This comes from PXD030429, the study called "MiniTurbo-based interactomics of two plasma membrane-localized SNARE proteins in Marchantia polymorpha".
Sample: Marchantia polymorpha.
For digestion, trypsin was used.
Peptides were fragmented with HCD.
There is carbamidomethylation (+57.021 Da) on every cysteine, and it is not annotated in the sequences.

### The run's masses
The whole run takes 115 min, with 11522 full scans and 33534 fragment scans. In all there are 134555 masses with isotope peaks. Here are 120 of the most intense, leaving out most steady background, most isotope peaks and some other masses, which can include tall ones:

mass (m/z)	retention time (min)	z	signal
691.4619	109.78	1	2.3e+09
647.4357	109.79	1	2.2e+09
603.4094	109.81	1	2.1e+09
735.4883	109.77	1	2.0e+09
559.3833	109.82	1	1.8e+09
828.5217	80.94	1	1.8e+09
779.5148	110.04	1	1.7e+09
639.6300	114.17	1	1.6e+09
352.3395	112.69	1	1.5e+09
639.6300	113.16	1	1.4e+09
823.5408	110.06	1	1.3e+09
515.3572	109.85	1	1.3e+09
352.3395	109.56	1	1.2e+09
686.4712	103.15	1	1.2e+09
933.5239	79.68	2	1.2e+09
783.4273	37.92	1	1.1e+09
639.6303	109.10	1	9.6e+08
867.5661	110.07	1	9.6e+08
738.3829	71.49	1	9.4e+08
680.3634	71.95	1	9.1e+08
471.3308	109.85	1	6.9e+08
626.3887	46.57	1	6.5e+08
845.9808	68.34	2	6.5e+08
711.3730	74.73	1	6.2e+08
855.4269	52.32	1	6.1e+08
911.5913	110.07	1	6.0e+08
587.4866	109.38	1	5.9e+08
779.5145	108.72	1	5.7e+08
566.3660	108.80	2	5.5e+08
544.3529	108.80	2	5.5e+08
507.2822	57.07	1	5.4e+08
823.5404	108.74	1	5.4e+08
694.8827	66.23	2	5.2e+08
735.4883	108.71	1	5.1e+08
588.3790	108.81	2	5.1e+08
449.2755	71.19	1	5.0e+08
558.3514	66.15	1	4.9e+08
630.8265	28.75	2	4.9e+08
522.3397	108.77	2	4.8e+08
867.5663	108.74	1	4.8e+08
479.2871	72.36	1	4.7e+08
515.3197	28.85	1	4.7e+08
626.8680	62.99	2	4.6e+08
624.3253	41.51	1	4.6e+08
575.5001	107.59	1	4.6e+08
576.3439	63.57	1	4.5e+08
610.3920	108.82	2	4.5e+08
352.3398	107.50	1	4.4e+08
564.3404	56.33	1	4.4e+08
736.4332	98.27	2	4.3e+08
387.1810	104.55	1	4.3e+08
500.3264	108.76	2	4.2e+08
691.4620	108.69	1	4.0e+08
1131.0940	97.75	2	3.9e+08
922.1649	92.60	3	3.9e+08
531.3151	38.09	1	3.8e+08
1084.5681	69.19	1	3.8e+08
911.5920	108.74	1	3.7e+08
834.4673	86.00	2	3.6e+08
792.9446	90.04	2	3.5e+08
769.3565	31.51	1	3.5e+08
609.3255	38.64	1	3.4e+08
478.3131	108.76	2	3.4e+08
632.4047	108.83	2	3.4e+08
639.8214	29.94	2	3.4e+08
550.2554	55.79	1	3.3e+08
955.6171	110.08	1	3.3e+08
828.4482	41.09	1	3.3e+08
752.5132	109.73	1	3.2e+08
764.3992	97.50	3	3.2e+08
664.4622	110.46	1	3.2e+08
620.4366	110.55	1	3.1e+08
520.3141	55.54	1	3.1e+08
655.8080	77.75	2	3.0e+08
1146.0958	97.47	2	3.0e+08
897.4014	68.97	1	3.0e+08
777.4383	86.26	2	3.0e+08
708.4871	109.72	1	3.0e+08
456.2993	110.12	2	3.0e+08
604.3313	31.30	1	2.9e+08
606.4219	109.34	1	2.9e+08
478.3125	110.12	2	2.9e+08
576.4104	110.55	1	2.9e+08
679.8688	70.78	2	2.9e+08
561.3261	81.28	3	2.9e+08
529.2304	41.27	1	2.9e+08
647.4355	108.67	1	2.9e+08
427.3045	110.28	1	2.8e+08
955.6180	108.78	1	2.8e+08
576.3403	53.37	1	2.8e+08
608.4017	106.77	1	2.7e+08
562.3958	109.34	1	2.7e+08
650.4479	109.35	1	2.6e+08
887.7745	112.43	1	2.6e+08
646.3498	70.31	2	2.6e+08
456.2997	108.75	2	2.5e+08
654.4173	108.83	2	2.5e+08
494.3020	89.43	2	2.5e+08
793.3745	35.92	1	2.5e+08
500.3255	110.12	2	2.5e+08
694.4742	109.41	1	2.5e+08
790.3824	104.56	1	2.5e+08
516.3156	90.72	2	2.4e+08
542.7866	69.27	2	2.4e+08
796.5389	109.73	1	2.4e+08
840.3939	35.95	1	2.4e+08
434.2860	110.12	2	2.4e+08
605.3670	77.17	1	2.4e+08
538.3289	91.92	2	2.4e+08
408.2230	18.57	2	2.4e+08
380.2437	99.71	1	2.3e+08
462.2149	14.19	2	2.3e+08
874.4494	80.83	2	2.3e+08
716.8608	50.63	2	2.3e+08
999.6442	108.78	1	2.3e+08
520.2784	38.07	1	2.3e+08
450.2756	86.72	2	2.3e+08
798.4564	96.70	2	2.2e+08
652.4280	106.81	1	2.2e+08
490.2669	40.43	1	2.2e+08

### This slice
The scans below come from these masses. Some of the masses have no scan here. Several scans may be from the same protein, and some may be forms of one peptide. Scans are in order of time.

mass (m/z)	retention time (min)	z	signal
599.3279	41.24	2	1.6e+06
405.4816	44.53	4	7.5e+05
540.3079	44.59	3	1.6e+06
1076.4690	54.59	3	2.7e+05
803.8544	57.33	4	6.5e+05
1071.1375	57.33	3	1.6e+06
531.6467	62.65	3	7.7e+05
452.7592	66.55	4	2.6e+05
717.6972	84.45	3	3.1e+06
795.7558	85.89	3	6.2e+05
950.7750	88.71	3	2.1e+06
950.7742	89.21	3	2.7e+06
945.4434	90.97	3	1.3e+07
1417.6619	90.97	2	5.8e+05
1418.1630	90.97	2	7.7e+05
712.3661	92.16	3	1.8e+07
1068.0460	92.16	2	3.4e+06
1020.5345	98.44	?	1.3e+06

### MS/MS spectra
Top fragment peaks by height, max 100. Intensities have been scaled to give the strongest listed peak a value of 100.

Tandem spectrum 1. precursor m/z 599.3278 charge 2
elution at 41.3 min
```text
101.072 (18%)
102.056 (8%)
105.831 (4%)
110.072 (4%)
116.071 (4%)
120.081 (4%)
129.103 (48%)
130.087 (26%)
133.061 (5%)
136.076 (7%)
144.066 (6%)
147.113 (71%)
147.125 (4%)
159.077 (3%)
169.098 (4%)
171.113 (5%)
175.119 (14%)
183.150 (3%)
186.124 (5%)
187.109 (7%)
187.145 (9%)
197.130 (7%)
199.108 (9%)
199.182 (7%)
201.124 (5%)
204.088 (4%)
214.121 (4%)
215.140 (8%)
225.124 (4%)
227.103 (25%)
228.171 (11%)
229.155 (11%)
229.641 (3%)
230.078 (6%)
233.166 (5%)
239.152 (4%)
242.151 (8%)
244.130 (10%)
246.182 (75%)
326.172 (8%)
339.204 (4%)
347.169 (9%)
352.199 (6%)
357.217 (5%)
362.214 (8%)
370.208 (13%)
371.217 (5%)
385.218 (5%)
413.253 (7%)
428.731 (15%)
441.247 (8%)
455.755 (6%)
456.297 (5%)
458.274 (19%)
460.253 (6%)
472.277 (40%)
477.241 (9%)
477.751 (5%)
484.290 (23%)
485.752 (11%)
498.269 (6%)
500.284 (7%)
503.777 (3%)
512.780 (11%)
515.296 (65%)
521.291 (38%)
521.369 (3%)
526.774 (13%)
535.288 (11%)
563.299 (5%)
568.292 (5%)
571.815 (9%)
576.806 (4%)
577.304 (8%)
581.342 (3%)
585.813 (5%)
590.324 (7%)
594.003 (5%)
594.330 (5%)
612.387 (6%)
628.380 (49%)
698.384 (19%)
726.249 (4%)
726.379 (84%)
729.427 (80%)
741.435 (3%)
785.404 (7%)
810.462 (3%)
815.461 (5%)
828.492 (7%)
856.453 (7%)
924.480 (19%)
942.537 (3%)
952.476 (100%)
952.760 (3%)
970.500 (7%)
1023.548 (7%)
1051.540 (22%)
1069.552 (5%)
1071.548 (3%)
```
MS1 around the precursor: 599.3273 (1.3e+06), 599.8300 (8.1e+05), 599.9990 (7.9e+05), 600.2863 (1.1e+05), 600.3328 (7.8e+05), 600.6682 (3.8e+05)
Peak annotations: 147.113 y1+; 246.182 y2+; 472.277 y4+; 785.404 y7+; 144.066 b1+; 413.253 b3+; 500.284 b4+; 726.379 b6+; 952.476 b8+; 1051.540 b9+; 129.103 y1-H2O+; 130.087 y1-NH3+; 228.171 y2-H2O+; 357.217 y3-H2O+; 924.480 y8-NH3+; 116.071 a1+; 229.155 a2+; 698.384 a6+; 1023.548 a9+; 590.324 prec-H2O++; 326.172 int. PEV; 102.056 immonium E
Matches: {"[Acetyl]-TIRSPEPEVK": "high"}
Probable second peptide in the scan: VREVKEDNVTLGPSVR (3+, m/z 600.00): 175.119 y1+; 385.218 b3+; 458.274 y4+; 484.290 b4+; 515.296 y5+; 612.387 b5+; 628.380 y6+; 729.427 y7+; 828.492 y8+; 856.453 b7+; 942.537 y9+; 970.500 b8+

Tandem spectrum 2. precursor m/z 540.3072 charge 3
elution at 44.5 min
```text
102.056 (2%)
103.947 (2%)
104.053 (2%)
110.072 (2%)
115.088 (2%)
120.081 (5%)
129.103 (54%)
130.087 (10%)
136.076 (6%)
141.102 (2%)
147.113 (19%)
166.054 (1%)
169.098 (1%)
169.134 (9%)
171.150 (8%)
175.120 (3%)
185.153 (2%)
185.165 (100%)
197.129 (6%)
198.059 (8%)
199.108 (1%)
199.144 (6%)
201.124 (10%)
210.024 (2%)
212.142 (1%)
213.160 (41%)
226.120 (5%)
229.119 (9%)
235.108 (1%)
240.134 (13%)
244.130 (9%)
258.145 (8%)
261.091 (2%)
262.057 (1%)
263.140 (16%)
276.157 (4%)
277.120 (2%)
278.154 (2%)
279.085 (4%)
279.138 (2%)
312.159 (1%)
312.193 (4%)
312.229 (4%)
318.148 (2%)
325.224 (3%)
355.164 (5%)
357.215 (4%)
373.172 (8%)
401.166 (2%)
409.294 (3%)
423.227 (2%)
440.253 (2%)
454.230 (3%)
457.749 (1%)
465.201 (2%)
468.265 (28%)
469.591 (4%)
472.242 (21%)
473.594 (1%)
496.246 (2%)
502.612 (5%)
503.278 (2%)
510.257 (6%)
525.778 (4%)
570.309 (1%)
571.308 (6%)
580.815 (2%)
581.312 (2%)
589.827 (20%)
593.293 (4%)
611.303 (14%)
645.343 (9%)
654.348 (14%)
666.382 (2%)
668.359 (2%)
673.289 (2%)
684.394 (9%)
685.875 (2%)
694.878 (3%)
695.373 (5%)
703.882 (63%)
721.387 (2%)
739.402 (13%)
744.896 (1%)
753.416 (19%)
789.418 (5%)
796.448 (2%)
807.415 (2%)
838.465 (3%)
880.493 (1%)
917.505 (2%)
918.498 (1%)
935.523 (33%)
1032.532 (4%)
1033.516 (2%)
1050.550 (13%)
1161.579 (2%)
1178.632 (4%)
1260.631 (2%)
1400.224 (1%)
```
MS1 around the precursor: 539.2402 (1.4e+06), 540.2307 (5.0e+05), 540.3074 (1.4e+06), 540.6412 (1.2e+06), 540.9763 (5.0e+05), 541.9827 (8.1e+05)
Peak annotations: 147.113 y1+; 276.157 y2+; 423.227 y3+; 510.257 y4+; 611.303 y5+; 739.402 y6+; 838.465 y7+; 935.523 y8+; 468.265 y8++; 1050.550 y9+; 525.778 y9++; 589.827 y10++; 654.348 y11++; 703.882 y12++; 469.591 y12+++; 753.416 y13++; 502.612 y13+++; 213.160 b2+; 312.229 b3+; 684.394 b6+; 129.103 y1-H2O+; 130.087 y1-NH3+; 258.145 y2-H2O+; 593.293 y5-H2O+; 721.387 y6-H2O+; 917.505 y8-H2O+; 918.498 y8-NH3+; 1032.532 y9-H2O+; 1033.516 y9-NH3+; 580.815 y10-H2O++; 581.312 y10-NH3++; 645.343 y11-H2O++; 694.878 y12-H2O++; 695.373 y12-NH3++; 666.382 b6-H2O+; 185.165 a2+; 169.134 int. PV-CO; 171.150 int. VV-CO; 197.129 int. PV; 199.144 int. VV; 201.124 int. VE-CO; 229.119 int. VE; 235.108 int. SF; 244.130 int. KD; 277.120 int. FE; 312.159 int. DPV; 325.224 int. PVK; 355.164 int. EKD-H2O; 357.215 int. VEK; 373.172 int. EKD; 440.253 int. KDPV; 465.201 int. TSFE; 472.242 int. VEKD; 102.056 immonium E; 120.081 immonium F
Matches: {"IVVEKDPVKTSFEK": "high"}

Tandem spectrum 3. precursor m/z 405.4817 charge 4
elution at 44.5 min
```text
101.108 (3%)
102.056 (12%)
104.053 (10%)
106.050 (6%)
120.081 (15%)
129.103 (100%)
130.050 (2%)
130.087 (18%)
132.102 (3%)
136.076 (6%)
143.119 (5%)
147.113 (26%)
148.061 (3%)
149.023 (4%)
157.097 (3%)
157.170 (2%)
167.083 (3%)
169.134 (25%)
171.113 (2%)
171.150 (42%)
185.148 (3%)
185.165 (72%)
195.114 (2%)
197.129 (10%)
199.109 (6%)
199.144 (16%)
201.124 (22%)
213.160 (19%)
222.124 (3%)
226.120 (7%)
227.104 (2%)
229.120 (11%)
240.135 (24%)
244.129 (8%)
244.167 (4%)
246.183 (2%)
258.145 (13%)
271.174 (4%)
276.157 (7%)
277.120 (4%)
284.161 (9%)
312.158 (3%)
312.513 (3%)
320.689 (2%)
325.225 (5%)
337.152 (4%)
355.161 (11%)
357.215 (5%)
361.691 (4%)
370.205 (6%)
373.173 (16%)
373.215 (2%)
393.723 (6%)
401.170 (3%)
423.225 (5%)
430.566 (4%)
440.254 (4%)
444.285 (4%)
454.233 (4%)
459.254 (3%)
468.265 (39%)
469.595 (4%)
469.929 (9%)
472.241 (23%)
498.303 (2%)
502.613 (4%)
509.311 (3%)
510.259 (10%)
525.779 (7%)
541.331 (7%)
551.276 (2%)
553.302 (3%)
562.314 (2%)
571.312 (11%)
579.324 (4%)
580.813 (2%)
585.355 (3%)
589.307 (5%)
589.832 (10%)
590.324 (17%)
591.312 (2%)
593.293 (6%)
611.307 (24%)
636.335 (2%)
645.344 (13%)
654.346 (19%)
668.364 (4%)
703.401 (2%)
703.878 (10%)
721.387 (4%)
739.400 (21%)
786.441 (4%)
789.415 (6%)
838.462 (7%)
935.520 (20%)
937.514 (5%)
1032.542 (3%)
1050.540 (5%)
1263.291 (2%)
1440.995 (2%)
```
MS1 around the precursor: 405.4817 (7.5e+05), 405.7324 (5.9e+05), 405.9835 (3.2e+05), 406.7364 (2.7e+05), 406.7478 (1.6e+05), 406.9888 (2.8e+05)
The same neutral mass as scan 2, at another charge and at about the same time. The peaks in common include that scan's y8++, y9+, y9++, y10++, y11++, y12++, y12+++ and y13+++.
Peak annotations: 147.113 y1+; 276.157 y2+; 423.225 y3+; 510.259 y4+; 611.307 y5+; 739.400 y6+; 370.205 y6++; 838.462 y7+; 935.520 y8+; 468.265 y8++; 312.513 y8+++; 1050.540 y9+; 525.779 y9++; 589.832 y10++; 654.346 y11++; 703.878 y12++; 469.595 y12+++; 502.613 y13+++; 213.160 b2+; 129.103 y1-H2O+; 130.087 y1-NH3+; 258.145 y2-H2O+; 593.293 y5-H2O+; 721.387 y6-H2O+; 361.691 y6-NH3++; 459.254 y8-H2O++; 1032.542 y9-H2O+; 580.813 y10-H2O++; 645.344 y11-H2O++; 185.165 a2+; 169.134 int. PV-CO; 171.150 int. VV-CO; 197.129 int. PV; 199.144 int. VV; 201.124 int. VE-CO; 229.120 int. VE; 244.129 int. KD; 277.120 int. FE; 312.158 int. DPV; 325.225 int. PVK; 355.161 int. EKD-H2O; 357.215 int. VEK; 373.173 int. EKD; 440.254 int. KDPV; 472.241 int. VEKD; 101.108 immonium K; 102.056 immonium E; 120.081 immonium F
Matches: {"IVVEKDPVKTSFEK": "high"}

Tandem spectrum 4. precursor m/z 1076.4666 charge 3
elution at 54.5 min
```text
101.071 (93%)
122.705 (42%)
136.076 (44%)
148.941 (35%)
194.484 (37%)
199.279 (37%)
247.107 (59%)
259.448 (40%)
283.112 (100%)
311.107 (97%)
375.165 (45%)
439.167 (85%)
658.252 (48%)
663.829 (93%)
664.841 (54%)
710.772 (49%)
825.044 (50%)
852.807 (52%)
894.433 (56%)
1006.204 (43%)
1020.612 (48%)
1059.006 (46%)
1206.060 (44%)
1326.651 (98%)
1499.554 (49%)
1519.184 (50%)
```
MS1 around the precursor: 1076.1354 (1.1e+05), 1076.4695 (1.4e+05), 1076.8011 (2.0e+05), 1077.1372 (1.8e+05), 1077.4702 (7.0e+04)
Peak annotations: 1326.651 y14+; 663.829 y14++; 311.107 b2+; 439.167 b3+; 247.107 b2-CH4SO+; 375.165 b3-CH4SO+; 283.112 a2+; 101.071 immonium Q; 136.076 immonium Y
Matches: {"M[Oxidation]YQGGAGGPPTGHADDDDAAPSGAGAGPKIEEVD via the M+1 peak": "low"}

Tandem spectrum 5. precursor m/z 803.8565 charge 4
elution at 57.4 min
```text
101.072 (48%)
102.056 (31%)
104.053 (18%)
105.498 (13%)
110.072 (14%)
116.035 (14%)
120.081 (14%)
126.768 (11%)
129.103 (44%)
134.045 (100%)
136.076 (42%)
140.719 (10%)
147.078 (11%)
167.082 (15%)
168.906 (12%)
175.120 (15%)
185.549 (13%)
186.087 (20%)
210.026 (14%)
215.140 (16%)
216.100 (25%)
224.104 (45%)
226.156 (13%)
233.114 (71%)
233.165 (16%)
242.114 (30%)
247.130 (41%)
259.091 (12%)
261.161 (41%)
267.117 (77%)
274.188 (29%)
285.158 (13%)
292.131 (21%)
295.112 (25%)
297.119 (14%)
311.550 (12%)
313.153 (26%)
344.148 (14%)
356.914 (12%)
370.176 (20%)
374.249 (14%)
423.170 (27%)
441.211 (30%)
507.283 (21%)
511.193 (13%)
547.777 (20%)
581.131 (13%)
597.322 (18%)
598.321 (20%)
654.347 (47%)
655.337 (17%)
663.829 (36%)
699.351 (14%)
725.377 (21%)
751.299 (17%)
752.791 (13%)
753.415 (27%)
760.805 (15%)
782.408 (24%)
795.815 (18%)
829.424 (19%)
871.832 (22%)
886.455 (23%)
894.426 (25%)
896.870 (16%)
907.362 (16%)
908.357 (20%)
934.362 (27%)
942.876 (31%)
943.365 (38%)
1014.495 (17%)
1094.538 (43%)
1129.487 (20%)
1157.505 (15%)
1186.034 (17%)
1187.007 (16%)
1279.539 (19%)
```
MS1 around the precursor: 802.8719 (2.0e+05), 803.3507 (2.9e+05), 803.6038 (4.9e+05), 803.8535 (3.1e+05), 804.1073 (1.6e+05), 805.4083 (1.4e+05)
Peak annotations: 134.045 y1+; 233.114 y2+; 829.424 y7+; 886.455 y8+; 663.829 y14++; 699.351 y15++; 295.112 b2+; 423.170 b3+; 871.832 b18++; 907.362 b19++; 942.876 b20++; 116.035 y1-H2O+; 344.148 y3-H2O+; 934.362 b20-NH3++; 267.117 a2+; 186.087 int. GGA; 216.100 int. SGA; 224.104 int. PSG-H2O; 242.114 int. PSG; 313.153 int. APSG; 441.211 int. PSGAGA; 597.322 int. PKIEE; 101.072 immonium Q; 102.056 immonium E; 104.053 immonium M; 110.072 immonium H; 136.076 immonium Y; 598.321 int. PKIEE isotope
Matches: {"MYQGGAGGPPTGHADDDDAAPSGAGAGPKIEEVD via the M+2 peak": "fairly high"}

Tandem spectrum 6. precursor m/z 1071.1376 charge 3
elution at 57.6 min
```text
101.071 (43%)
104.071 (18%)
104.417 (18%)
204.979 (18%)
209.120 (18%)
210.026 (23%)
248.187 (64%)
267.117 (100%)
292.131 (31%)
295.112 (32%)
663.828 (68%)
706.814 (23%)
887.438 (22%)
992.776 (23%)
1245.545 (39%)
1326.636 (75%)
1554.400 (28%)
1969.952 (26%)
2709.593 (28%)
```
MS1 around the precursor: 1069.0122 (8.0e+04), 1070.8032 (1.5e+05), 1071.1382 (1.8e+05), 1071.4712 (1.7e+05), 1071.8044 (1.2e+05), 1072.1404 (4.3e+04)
Peak annotations: 1326.636 y14+; 663.828 y14++; 295.112 b2+; 267.117 a2+; 101.071 immonium Q
Matches: {"MYQGGAGGPPTGHADDDDAAPSGAGAGPKIEEVD via the M+1 peak": "low"}

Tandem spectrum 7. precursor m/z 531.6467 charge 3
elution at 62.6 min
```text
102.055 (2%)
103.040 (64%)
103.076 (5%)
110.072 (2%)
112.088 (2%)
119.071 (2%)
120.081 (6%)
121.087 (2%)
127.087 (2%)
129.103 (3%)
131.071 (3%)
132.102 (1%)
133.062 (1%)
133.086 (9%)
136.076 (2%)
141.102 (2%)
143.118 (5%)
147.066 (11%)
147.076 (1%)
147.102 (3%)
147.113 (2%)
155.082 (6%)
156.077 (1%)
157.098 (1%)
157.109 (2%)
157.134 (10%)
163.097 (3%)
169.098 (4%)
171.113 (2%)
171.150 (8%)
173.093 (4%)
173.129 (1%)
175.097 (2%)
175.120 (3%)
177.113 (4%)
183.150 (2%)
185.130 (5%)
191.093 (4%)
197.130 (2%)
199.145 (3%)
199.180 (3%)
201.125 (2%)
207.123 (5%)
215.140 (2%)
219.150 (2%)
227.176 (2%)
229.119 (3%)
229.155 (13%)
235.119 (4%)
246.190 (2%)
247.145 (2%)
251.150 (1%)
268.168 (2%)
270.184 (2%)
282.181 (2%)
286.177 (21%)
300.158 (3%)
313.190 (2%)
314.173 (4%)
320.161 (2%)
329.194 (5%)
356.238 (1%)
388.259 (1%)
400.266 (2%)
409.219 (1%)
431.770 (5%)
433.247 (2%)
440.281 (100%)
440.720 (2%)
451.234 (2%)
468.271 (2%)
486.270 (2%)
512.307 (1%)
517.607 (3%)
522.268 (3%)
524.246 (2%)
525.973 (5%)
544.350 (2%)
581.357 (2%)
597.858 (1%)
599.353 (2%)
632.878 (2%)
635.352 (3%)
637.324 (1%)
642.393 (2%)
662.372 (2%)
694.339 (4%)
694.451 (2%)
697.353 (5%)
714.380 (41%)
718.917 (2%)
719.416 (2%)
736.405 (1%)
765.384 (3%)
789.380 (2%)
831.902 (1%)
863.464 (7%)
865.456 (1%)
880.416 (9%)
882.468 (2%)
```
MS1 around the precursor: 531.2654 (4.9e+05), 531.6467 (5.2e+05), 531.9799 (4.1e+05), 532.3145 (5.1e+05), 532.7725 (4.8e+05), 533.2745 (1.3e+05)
Peak annotations: 175.120 y1+; 329.194 y3+; 356.238 y6++; 440.281 y8++; 597.858 y11++; 662.372 y12++; 718.917 y13++; 486.270 b4+; 599.353 b5+; 714.380 b6+; 882.468 b8+; 632.878 b11++; 157.109 y1-H2O+; 468.271 y4-NH3+; 581.357 y5-NH3+; 431.770 y8-NH3++; 127.087 b2-NH3++; 697.353 b6-NH3+; 865.456 b8-NH3+; 525.973 prec-NH3+++; 282.181 int. PAL; 102.055 immonium E; 112.088 immonium R-NH3; 719.416 y13++ isotope
Matches: {"RIESLDPALLRPGR": "high"}

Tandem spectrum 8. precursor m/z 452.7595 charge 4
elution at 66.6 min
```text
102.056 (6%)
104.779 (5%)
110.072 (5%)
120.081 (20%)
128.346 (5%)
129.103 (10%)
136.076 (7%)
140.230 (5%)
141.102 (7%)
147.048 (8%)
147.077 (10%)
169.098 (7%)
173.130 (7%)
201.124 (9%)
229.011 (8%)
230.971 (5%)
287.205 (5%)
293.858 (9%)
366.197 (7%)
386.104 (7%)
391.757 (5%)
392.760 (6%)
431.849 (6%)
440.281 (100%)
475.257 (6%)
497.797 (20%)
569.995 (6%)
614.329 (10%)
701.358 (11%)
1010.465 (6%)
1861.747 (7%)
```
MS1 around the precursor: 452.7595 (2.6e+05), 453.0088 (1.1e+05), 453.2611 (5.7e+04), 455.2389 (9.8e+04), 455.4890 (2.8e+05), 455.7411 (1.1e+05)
Peak annotations: 391.757 y7++; 440.281 y8++; 293.858 y8+++; 497.797 y9++; 614.329 b5+; 701.358 b6+; 141.102 int. PA-CO; 169.098 int. PA; 173.130 int. SL-CO; 201.124 int. SL; 102.056 immonium E
Matches: {"TNRIESLDPALLRPGR": "fairly high"}

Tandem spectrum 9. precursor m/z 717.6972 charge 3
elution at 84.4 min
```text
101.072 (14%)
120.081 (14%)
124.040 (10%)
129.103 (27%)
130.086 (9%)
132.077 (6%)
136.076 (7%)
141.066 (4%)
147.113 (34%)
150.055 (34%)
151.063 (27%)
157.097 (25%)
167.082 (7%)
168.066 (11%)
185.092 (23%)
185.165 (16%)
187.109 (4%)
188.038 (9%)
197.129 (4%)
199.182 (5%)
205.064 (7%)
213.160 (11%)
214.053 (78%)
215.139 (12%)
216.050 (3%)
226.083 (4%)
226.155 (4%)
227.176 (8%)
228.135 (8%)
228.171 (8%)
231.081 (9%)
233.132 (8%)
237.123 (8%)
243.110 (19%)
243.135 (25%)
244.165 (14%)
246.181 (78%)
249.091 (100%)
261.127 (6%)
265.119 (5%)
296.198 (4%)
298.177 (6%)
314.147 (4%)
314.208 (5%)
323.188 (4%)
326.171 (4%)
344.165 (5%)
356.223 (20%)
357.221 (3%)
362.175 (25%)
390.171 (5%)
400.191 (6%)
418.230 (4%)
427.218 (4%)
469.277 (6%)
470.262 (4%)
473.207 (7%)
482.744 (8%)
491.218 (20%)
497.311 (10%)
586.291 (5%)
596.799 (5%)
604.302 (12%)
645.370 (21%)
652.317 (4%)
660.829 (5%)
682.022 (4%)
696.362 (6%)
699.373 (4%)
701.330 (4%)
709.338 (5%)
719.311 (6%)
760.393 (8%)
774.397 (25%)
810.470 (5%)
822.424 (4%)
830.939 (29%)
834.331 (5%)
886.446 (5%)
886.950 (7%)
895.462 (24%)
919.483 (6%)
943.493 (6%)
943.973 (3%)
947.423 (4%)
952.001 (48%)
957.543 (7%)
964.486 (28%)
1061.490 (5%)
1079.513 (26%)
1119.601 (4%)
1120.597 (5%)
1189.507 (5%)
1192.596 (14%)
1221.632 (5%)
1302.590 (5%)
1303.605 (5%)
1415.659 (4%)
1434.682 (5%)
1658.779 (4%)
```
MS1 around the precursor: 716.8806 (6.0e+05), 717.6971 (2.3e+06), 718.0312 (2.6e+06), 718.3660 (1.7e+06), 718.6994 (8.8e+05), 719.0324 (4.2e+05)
Peak annotations: 147.113 y1+; 246.181 y2+; 418.230 y4+; 645.370 y6+; 323.188 y6++; 760.393 y7+; 964.486 y9+; 482.744 y9++; 1079.513 y10+; 1192.596 y11+; 596.799 y11++; 660.829 y12++; 774.397 y14++; 830.939 y15++; 895.462 y16++; 952.001 y17++; 249.091 b2+; 362.175 b3+; 491.218 b4+; 604.302 b5+; 129.103 y1-H2O+; 130.086 y1-NH3+; 228.171 y2-H2O+; 652.317 y12-NH3++; 709.338 y13-NH3++; 822.424 y15-NH3++; 886.446 y16-H2O++; 943.493 y17-NH3++; 185.092 b2-CH4SO+; 231.081 b2-H2O+; 298.177 b3-CH4SO+; 344.165 b3-H2O+; 427.218 b4-CH4SO+; 473.207 b4-H2O+; 586.291 b5-H2O+; 699.373 b6-H2O+; 696.362 prec-CH4SO+++; 199.182 int. LL-CO; 215.139 int. LE-CO; 227.176 int. LL; 228.135 int. LN; 233.132 int. M[Oxidation]L-CO; 243.110 int. NQ; 243.135 int. LE; 261.127 int. M[Oxidation]L; 390.171 int. M[Oxidation]LE; 469.277 int. LLNQ; 470.262 int. ELLN; 101.072 immonium Q; 120.081 immonium F; 886.950 y16-H2O++ isotope
Matches: {"TM[Oxidation]LELLNQLDGFDARGDVK": "high"}

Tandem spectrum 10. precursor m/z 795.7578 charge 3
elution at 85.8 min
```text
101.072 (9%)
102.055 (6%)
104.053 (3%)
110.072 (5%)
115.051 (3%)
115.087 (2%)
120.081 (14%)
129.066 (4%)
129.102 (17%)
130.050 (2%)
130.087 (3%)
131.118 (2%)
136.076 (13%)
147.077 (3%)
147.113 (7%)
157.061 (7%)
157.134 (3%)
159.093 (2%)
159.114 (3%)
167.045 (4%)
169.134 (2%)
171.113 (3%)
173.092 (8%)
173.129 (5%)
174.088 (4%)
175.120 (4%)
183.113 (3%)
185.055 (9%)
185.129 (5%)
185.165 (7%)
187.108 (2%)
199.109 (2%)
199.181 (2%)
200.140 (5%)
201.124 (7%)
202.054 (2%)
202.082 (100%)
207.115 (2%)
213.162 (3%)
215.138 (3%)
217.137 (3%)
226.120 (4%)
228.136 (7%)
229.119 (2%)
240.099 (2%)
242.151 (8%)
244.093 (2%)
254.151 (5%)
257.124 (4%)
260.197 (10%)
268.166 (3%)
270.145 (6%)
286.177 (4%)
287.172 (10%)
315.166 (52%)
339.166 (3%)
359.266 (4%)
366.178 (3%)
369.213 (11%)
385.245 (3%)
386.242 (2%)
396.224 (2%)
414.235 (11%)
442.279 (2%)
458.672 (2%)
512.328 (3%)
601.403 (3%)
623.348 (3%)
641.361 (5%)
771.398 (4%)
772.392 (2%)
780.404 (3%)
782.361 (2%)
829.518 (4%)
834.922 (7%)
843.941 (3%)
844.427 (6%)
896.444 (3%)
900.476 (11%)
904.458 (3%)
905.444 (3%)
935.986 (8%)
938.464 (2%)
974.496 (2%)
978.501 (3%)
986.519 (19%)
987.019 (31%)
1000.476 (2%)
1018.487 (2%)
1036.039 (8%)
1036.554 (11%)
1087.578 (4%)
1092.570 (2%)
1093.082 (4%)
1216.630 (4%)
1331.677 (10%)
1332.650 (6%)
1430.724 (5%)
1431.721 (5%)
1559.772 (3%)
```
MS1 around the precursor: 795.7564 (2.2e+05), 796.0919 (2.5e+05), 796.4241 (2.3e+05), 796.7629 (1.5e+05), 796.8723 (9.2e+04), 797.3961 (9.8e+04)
Peak annotations: 147.113 y1+; 260.197 y2+; 359.266 y3+; 601.403 y5+; 829.518 y7+; 1087.578 y9+; 1216.630 y10+; 1331.677 y11+; 1430.724 y12+; 843.941 y14++; 900.476 y15++; 935.986 y16++; 986.519 y17++; 1036.039 y18++; 1092.570 y19++; 202.082 b2+; 315.166 b3+; 414.235 b4+; 129.102 y1-H2O+; 130.087 y1-NH3+; 771.398 y13-NH3++; 834.922 y14-H2O++; 185.055 b2-NH3+; 396.224 b4-H2O+; 174.088 a2+; 287.172 a3+; 386.242 a4+; 157.134 int. AL-CO; 173.092 int. TA; 173.129 int. VT-CO; 183.113 int. VT-H2O; 185.129 int. AL; 185.165 int. LV-CO; 200.140 int. NL-CO; 201.124 int. VT; 213.162 int. LV; 228.136 int. NL; 229.119 int. DI; 242.151 int. LQ; 257.124 int. QQ; 268.166 int. TAL-H2O; 286.177 int. TAL; 385.245 int. LVTA; 101.072 immonium Q; 102.055 immonium E; 987.019 y17++ isotope; 1431.721 y12+ isotope
Matches: {"SNLVTALQQVDEEEDINKVLK": "high"}

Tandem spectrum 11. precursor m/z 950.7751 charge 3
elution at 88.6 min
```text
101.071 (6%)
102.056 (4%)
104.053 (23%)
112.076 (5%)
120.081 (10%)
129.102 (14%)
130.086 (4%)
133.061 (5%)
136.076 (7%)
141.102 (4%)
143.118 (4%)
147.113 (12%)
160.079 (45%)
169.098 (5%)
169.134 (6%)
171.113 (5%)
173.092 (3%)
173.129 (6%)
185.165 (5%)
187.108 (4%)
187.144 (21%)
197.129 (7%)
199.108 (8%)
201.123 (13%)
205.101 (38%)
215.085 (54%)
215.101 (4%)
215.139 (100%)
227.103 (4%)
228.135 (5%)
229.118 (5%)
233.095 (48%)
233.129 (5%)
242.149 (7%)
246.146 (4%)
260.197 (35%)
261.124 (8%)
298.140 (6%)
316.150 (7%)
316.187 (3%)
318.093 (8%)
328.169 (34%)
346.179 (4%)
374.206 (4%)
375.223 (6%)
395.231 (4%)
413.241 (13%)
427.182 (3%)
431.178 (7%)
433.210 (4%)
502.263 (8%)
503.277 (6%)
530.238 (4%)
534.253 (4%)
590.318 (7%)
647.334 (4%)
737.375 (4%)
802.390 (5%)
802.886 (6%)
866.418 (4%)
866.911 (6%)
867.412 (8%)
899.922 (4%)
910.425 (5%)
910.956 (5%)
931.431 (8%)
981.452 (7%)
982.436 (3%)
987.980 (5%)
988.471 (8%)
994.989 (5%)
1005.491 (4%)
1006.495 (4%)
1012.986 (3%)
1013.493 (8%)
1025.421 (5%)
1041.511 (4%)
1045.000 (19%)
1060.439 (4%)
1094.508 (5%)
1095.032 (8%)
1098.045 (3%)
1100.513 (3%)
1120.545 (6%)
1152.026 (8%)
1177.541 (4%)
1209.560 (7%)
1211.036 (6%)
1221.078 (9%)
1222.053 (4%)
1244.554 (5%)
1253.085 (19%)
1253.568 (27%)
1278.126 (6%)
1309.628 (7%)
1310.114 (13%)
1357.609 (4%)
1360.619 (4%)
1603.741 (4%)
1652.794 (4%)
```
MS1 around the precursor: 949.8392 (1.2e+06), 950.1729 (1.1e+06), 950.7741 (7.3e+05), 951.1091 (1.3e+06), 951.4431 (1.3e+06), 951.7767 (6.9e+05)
Peak annotations: 147.113 y1+; 260.197 y2+; 375.223 y3+; 503.277 y5+; 590.318 y6+; 737.375 y7+; 866.418 y8+; 981.452 y9+; 1357.609 y12+; 1603.741 y14+; 802.390 y14++; 866.911 y15++; 931.431 y16++; 987.980 y17++; 1045.000 y18++; 1094.508 y19++; 1152.026 y20++; 1209.560 y21++; 1253.085 y22++; 1309.628 y23++; 233.095 b2+; 346.179 b3+; 433.210 b4+; 129.102 y1-H2O+; 130.086 y1-NH3+; 1221.078 y22-CH4SO++; 1244.554 y22-NH3++; 215.085 b2-H2O+; 328.169 b3-H2O+; 530.238 b5-H2O+; 1100.513 b10-H2O+; 205.101 a2+; 173.129 int. LS-CO; 187.108 int. DV-CO; 187.144 int. TL-CO; 197.129 int. TL-H2O; 201.123 int. LS; 215.101 int. DV; 215.139 int. TL; 228.135 int. NL; 229.118 int. DI; 298.140 int. LSD-H2O; 316.150 int. LSD; 318.093 int. SDD; 431.178 int. LSDD; 102.056 immonium E; 104.053 immonium M; 120.081 immonium F; 802.886 y14++ isotope; 867.412 y15++ isotope
Matches: {"MTLSDDVNLEEFVM[Oxidation]TKDEFSGADIK": "high"}

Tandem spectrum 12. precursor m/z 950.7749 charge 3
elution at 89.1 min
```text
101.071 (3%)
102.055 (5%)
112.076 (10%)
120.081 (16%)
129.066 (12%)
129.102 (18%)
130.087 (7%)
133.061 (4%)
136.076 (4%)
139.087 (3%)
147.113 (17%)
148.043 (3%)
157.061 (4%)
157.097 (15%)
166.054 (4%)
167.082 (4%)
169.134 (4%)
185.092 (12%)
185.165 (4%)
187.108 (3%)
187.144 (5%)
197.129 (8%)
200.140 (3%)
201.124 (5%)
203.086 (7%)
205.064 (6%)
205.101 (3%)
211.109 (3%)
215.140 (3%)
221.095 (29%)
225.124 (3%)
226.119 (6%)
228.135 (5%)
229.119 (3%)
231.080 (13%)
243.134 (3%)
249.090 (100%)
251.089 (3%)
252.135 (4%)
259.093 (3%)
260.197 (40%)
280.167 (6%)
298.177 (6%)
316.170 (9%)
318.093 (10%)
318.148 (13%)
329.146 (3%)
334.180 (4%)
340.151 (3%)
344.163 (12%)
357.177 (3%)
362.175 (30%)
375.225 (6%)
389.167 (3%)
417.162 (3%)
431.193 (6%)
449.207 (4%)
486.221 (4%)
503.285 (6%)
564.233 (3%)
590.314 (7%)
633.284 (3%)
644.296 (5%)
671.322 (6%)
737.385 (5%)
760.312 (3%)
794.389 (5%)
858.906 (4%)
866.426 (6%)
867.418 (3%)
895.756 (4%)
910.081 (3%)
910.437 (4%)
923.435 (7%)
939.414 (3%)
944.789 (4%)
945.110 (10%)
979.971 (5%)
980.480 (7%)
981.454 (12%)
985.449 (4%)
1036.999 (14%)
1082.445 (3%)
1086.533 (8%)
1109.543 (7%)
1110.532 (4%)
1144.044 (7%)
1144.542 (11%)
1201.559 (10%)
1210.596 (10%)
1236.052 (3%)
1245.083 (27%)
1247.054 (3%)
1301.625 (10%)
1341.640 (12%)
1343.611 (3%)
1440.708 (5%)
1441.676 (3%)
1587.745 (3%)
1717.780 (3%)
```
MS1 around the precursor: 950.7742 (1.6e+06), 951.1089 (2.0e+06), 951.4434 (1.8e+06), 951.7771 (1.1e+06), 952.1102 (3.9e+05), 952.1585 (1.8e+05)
Same precursor as scan 11. A modification may sit on another residue here, which would move the fragments between the two sites. Shared peaks include scan 11's y1+, y2+, y3+, y5+, y6+, y7+, y8+ and y9+.
Peak annotations: 147.113 y1+; 260.197 y2+; 375.225 y3+; 503.285 y5+; 590.314 y6+; 737.385 y7+; 866.426 y8+; 981.454 y9+; 1109.543 y10+; 1210.596 y11+; 1341.640 y12+; 671.322 y12++; 1440.708 y13+; 794.389 y14++; 858.906 y15++; 923.435 y16++; 979.971 y17++; 1036.999 y18++; 1086.533 y19++; 1144.044 y20++; 1201.559 y21++; 1245.083 y22++; 1301.625 y23++; 249.090 b2+; 362.175 b3+; 449.207 b4+; 564.233 b5+; 129.102 y1-H2O+; 130.087 y1-NH3+; 185.092 b2-CH4SO+; 231.080 b2-H2O+; 298.177 b3-CH4SO+; 344.163 b3-H2O+; 431.193 b4-H2O+; 760.312 b7-H2O+; 1343.611 b24-H2O++; 221.095 a2+; 334.180 a3+; 101.071 int. GA-CO; 129.066 int. GA; 187.144 int. TL-CO; 197.129 int. TL-H2O; 200.140 int. NL-CO; 201.124 int. LS; 215.140 int. TL; 225.124 int. LE-H2O; 228.135 int. NL; 229.119 int. DI; 243.134 int. LE; 259.093 int. EE; 318.093 int. SDD; 329.146 int. DVN; 357.177 int. NLE; 417.162 int. SDDV; 486.221 int. NLEE; 102.055 immonium E; 120.081 immonium F; 980.480 y17++ isotope; 1144.542 y20++ isotope
Matches: {"M[Oxidation]TLSDDVNLEEFVMTKDEFSGADIK": "high"}

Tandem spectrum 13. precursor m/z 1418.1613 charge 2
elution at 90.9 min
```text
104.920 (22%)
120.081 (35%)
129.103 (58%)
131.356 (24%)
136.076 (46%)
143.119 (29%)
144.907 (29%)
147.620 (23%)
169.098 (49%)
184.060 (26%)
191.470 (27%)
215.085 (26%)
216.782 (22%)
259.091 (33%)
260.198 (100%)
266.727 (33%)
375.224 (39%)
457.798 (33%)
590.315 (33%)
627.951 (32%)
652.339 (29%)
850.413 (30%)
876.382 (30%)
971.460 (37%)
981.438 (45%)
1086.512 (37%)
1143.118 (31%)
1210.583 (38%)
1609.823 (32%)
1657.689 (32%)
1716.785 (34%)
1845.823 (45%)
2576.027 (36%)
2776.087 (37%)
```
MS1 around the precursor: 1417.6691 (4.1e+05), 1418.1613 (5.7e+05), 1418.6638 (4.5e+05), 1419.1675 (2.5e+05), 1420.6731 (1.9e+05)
Peak annotations: 260.198 y2+; 375.224 y3+; 590.315 y6+; 981.438 y9+; 1210.583 y11+; 1716.785 y15+; 1845.823 y16+; 1086.512 y19++; 876.382 b8+; 129.103 y1-H2O+; 850.413 y15-NH3++; 215.085 b2-H2O+; 971.460 b9-H2O+; 259.091 int. EE; 120.081 immonium F
Matches: {"MTLSDDVNLEEFVMTKDEFSGADIK via the M+1 peak": "fairly high"}

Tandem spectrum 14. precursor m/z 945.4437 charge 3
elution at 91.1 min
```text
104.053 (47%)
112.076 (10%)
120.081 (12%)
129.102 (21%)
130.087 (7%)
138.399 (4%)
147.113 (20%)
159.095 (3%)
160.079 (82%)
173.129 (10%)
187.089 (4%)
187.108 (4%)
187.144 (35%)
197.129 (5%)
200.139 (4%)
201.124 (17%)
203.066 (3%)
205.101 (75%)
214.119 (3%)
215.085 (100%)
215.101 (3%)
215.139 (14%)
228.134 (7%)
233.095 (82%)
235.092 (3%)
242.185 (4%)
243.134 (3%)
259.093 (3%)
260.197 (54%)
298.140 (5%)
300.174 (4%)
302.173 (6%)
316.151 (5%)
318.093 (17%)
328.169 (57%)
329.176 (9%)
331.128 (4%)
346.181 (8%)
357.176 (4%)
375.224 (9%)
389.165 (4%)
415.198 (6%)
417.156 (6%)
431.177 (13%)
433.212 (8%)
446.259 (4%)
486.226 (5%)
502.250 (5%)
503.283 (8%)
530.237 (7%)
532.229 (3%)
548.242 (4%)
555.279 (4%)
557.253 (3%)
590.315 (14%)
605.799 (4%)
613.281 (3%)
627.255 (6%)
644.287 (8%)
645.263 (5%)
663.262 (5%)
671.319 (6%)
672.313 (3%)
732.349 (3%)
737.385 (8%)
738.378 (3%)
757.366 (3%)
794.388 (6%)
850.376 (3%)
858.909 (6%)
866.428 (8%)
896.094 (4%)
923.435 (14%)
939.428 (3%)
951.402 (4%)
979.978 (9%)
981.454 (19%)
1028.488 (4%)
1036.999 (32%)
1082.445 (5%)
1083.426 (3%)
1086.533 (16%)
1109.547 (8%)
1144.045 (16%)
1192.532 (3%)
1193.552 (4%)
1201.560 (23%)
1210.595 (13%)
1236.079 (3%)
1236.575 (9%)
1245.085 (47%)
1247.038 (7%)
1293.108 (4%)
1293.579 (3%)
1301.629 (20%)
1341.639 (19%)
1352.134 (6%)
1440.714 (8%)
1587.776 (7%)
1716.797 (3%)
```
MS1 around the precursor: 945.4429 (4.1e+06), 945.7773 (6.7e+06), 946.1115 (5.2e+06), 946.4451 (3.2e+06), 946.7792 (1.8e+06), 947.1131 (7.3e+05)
Compared with scan 12, this peptide measures about 15.99 Da lighter. Recurring here: that scan's y16++, y17++, y18++, y19++, y20++, y21++, y22++ and y23++. Moved by the same mass: that scan's b2+ to 233.095, b3+ to 346.181, b4+ to 433.212, b5+ to 548.242.
Peak annotations: 147.113 y1+; 260.197 y2+; 375.224 y3+; 446.259 y4+; 503.283 y5+; 590.315 y6+; 737.385 y7+; 866.428 y8+; 981.454 y9+; 1109.547 y10+; 555.279 y10++; 1210.595 y11+; 605.799 y11++; 1341.639 y12+; 671.319 y12++; 1440.714 y13+; 1587.776 y14+; 794.388 y14++; 858.909 y15++; 923.435 y16++; 979.978 y17++; 1036.999 y18++; 1086.533 y19++; 1144.045 y20++; 1201.560 y21++; 1245.085 y22++; 1301.629 y23++; 1352.134 y24++; 233.095 b2+; 346.181 b3+; 433.212 b4+; 548.242 b5+; 663.262 b6+; 129.102 y1-H2O+; 130.087 y1-NH3+; 242.185 y2-H2O+; 1028.488 y18-NH3++; 1236.079 y22-H2O++; 1293.108 y23-NH3++; 215.085 b2-H2O+; 328.169 b3-H2O+; 415.198 b4-H2O+; 645.263 b6-H2O+; 205.101 a2+; 173.129 int. LS-CO; 187.108 int. DV-CO; 187.144 int. TL-CO; 197.129 int. TL-H2O; 200.139 int. NL-CO; 201.124 int. LS; 203.066 int. SD; 214.119 int. VN; 215.101 int. DV; 215.139 int. TL; 228.134 int. NL; 243.134 int. LE; 259.093 int. EE; 298.140 int. LSD-H2O; 302.173 int. TLS; 316.151 int. LSD; 318.093 int. SDD; 331.128 int. SGAD; 357.176 int. NLE; 431.177 int. LSDD; 104.053 immonium M; 120.081 immonium F; 1236.575 y22-H2O++ isotope
Matches: {"MTLSDDVNLEEFVMTKDEFSGADIK": "high"}

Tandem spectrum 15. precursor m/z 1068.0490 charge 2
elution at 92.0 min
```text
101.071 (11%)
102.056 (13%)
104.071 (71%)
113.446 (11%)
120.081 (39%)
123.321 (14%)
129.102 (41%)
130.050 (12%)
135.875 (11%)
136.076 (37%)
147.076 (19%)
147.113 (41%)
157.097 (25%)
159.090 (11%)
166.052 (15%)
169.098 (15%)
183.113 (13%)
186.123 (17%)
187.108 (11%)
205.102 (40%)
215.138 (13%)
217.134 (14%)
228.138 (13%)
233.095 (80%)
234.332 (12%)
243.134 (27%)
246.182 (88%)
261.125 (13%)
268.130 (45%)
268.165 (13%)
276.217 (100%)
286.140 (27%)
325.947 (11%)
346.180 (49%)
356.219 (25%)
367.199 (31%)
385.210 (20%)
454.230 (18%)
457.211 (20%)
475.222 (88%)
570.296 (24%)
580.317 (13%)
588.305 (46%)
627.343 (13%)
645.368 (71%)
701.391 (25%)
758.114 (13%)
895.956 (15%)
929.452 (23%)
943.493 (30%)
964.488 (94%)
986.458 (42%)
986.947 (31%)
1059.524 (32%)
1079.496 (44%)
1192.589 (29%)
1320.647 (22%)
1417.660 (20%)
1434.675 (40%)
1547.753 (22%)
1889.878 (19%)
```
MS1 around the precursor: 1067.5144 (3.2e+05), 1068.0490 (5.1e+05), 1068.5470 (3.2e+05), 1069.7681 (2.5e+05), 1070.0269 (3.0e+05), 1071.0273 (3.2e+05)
Compared with scan 9, this peptide measures about 15.99 Da lighter. The peaks in common include scan 9's y1+, y2+, y6+, y9+, y10+ and y11+. Shifted by that mass: that scan's b3+ to 346.180, b4+ to 475.222, b5+ to 588.305.
Peak annotations: 147.113 y1+; 246.182 y2+; 645.368 y6+; 964.488 y9+; 1079.496 y10+; 1192.589 y11+; 1320.647 y12+; 233.095 b2+; 346.180 b3+; 475.222 b4+; 588.305 b5+; 701.391 b6+; 943.493 b8+; 129.102 y1-H2O+; 1417.660 y13-NH3+; 457.211 b4-H2O+; 570.296 b5-H2O+; 205.102 a2+; 1059.524 prec-NH3++; 215.138 int. LE-CO; 243.134 int. LE; 286.140 int. LDG; 356.219 int. LEL; 101.071 immonium Q; 102.056 immonium E; 120.081 immonium F
Matches: {"TMLELLNQLDGFDARGDVK": "high"}

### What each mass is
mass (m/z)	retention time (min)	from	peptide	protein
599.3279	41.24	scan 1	[Acetyl]-TIRSPEPEVK	psaA
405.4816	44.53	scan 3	IVVEKDPVKTSFEK	psaA
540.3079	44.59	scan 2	IVVEKDPVKTSFEK	psaA
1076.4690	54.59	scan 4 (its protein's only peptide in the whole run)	M[Oxidation]YQGGAGGPPTGHADDDDAAPSGAGAGPKIEEVD via the M+1 peak (uncertain)	Uncharacterized protein (A0A176WEL9), if the peptide is right (rests on one peptide)
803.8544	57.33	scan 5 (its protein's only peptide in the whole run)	MYQGGAGGPPTGHADDDDAAPSGAGAGPKIEEVD via the M+2 peak	Uncharacterized protein (A0A176WEL9) (rests on one peptide)
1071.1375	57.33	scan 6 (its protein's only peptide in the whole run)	MYQGGAGGPPTGHADDDDAAPSGAGAGPKIEEVD via the M+1 peak (uncertain)	Uncharacterized protein (A0A176WEL9), if the peptide is right (rests on one peptide)
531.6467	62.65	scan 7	RIESLDPALLRPGR	AAA+ ATPase domain-containing protein (A0A176WL91)
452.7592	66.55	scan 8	TNRIESLDPALLRPGR	AAA+ ATPase domain-containing protein (A0A176WL91)
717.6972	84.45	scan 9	TM[Oxidation]LELLNQLDGFDARGDVK	AAA+ ATPase domain-containing protein (A0A176WL91)
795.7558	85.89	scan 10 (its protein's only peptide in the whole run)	SNLVTALQQVDEEEDINKVLK	EF-hand domain-containing protein (A0A176WMR0) (rests on one peptide)
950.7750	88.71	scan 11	MTLSDDVNLEEFVM[Oxidation]TKDEFSGADIK	AAA+ ATPase domain-containing protein (A0A176WL91)
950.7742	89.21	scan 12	M[Oxidation]TLSDDVNLEEFVMTKDEFSGADIK	AAA+ ATPase domain-containing protein (A0A176WL91)
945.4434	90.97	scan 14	MTLSDDVNLEEFVMTKDEFSGADIK	AAA+ ATPase domain-containing protein (A0A176WL91)
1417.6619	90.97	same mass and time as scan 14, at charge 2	MTLSDDVNLEEFVMTKDEFSGADIK	AAA+ ATPase domain-containing protein (A0A176WL91)
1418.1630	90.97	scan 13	MTLSDDVNLEEFVMTKDEFSGADIK via the M+1 peak	AAA+ ATPase domain-containing protein (A0A176WL91)
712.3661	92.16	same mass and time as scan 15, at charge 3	TMLELLNQLDGFDARGDVK	AAA+ ATPase domain-containing protein (A0A176WL91)
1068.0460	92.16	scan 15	TMLELLNQLDGFDARGDVK	AAA+ ATPase domain-containing protein (A0A176WL91)
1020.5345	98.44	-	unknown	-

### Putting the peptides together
- Scans 1, 2 and 3: 2 peptides of Photosystem I P700 chlorophyll a apoprotein A1 (psaA, P06406). These scans cover residues 2-25 of its 750 residues.
- Scans 7, 8, 9, 11, 12, 13, 14 and 15: 4 peptides of AAA+ ATPase domain-containing protein (AXG93_1952s1040, A0A176WL91). These scans cover residues 312-330, 335-350 and 376-400 of its 444 residues.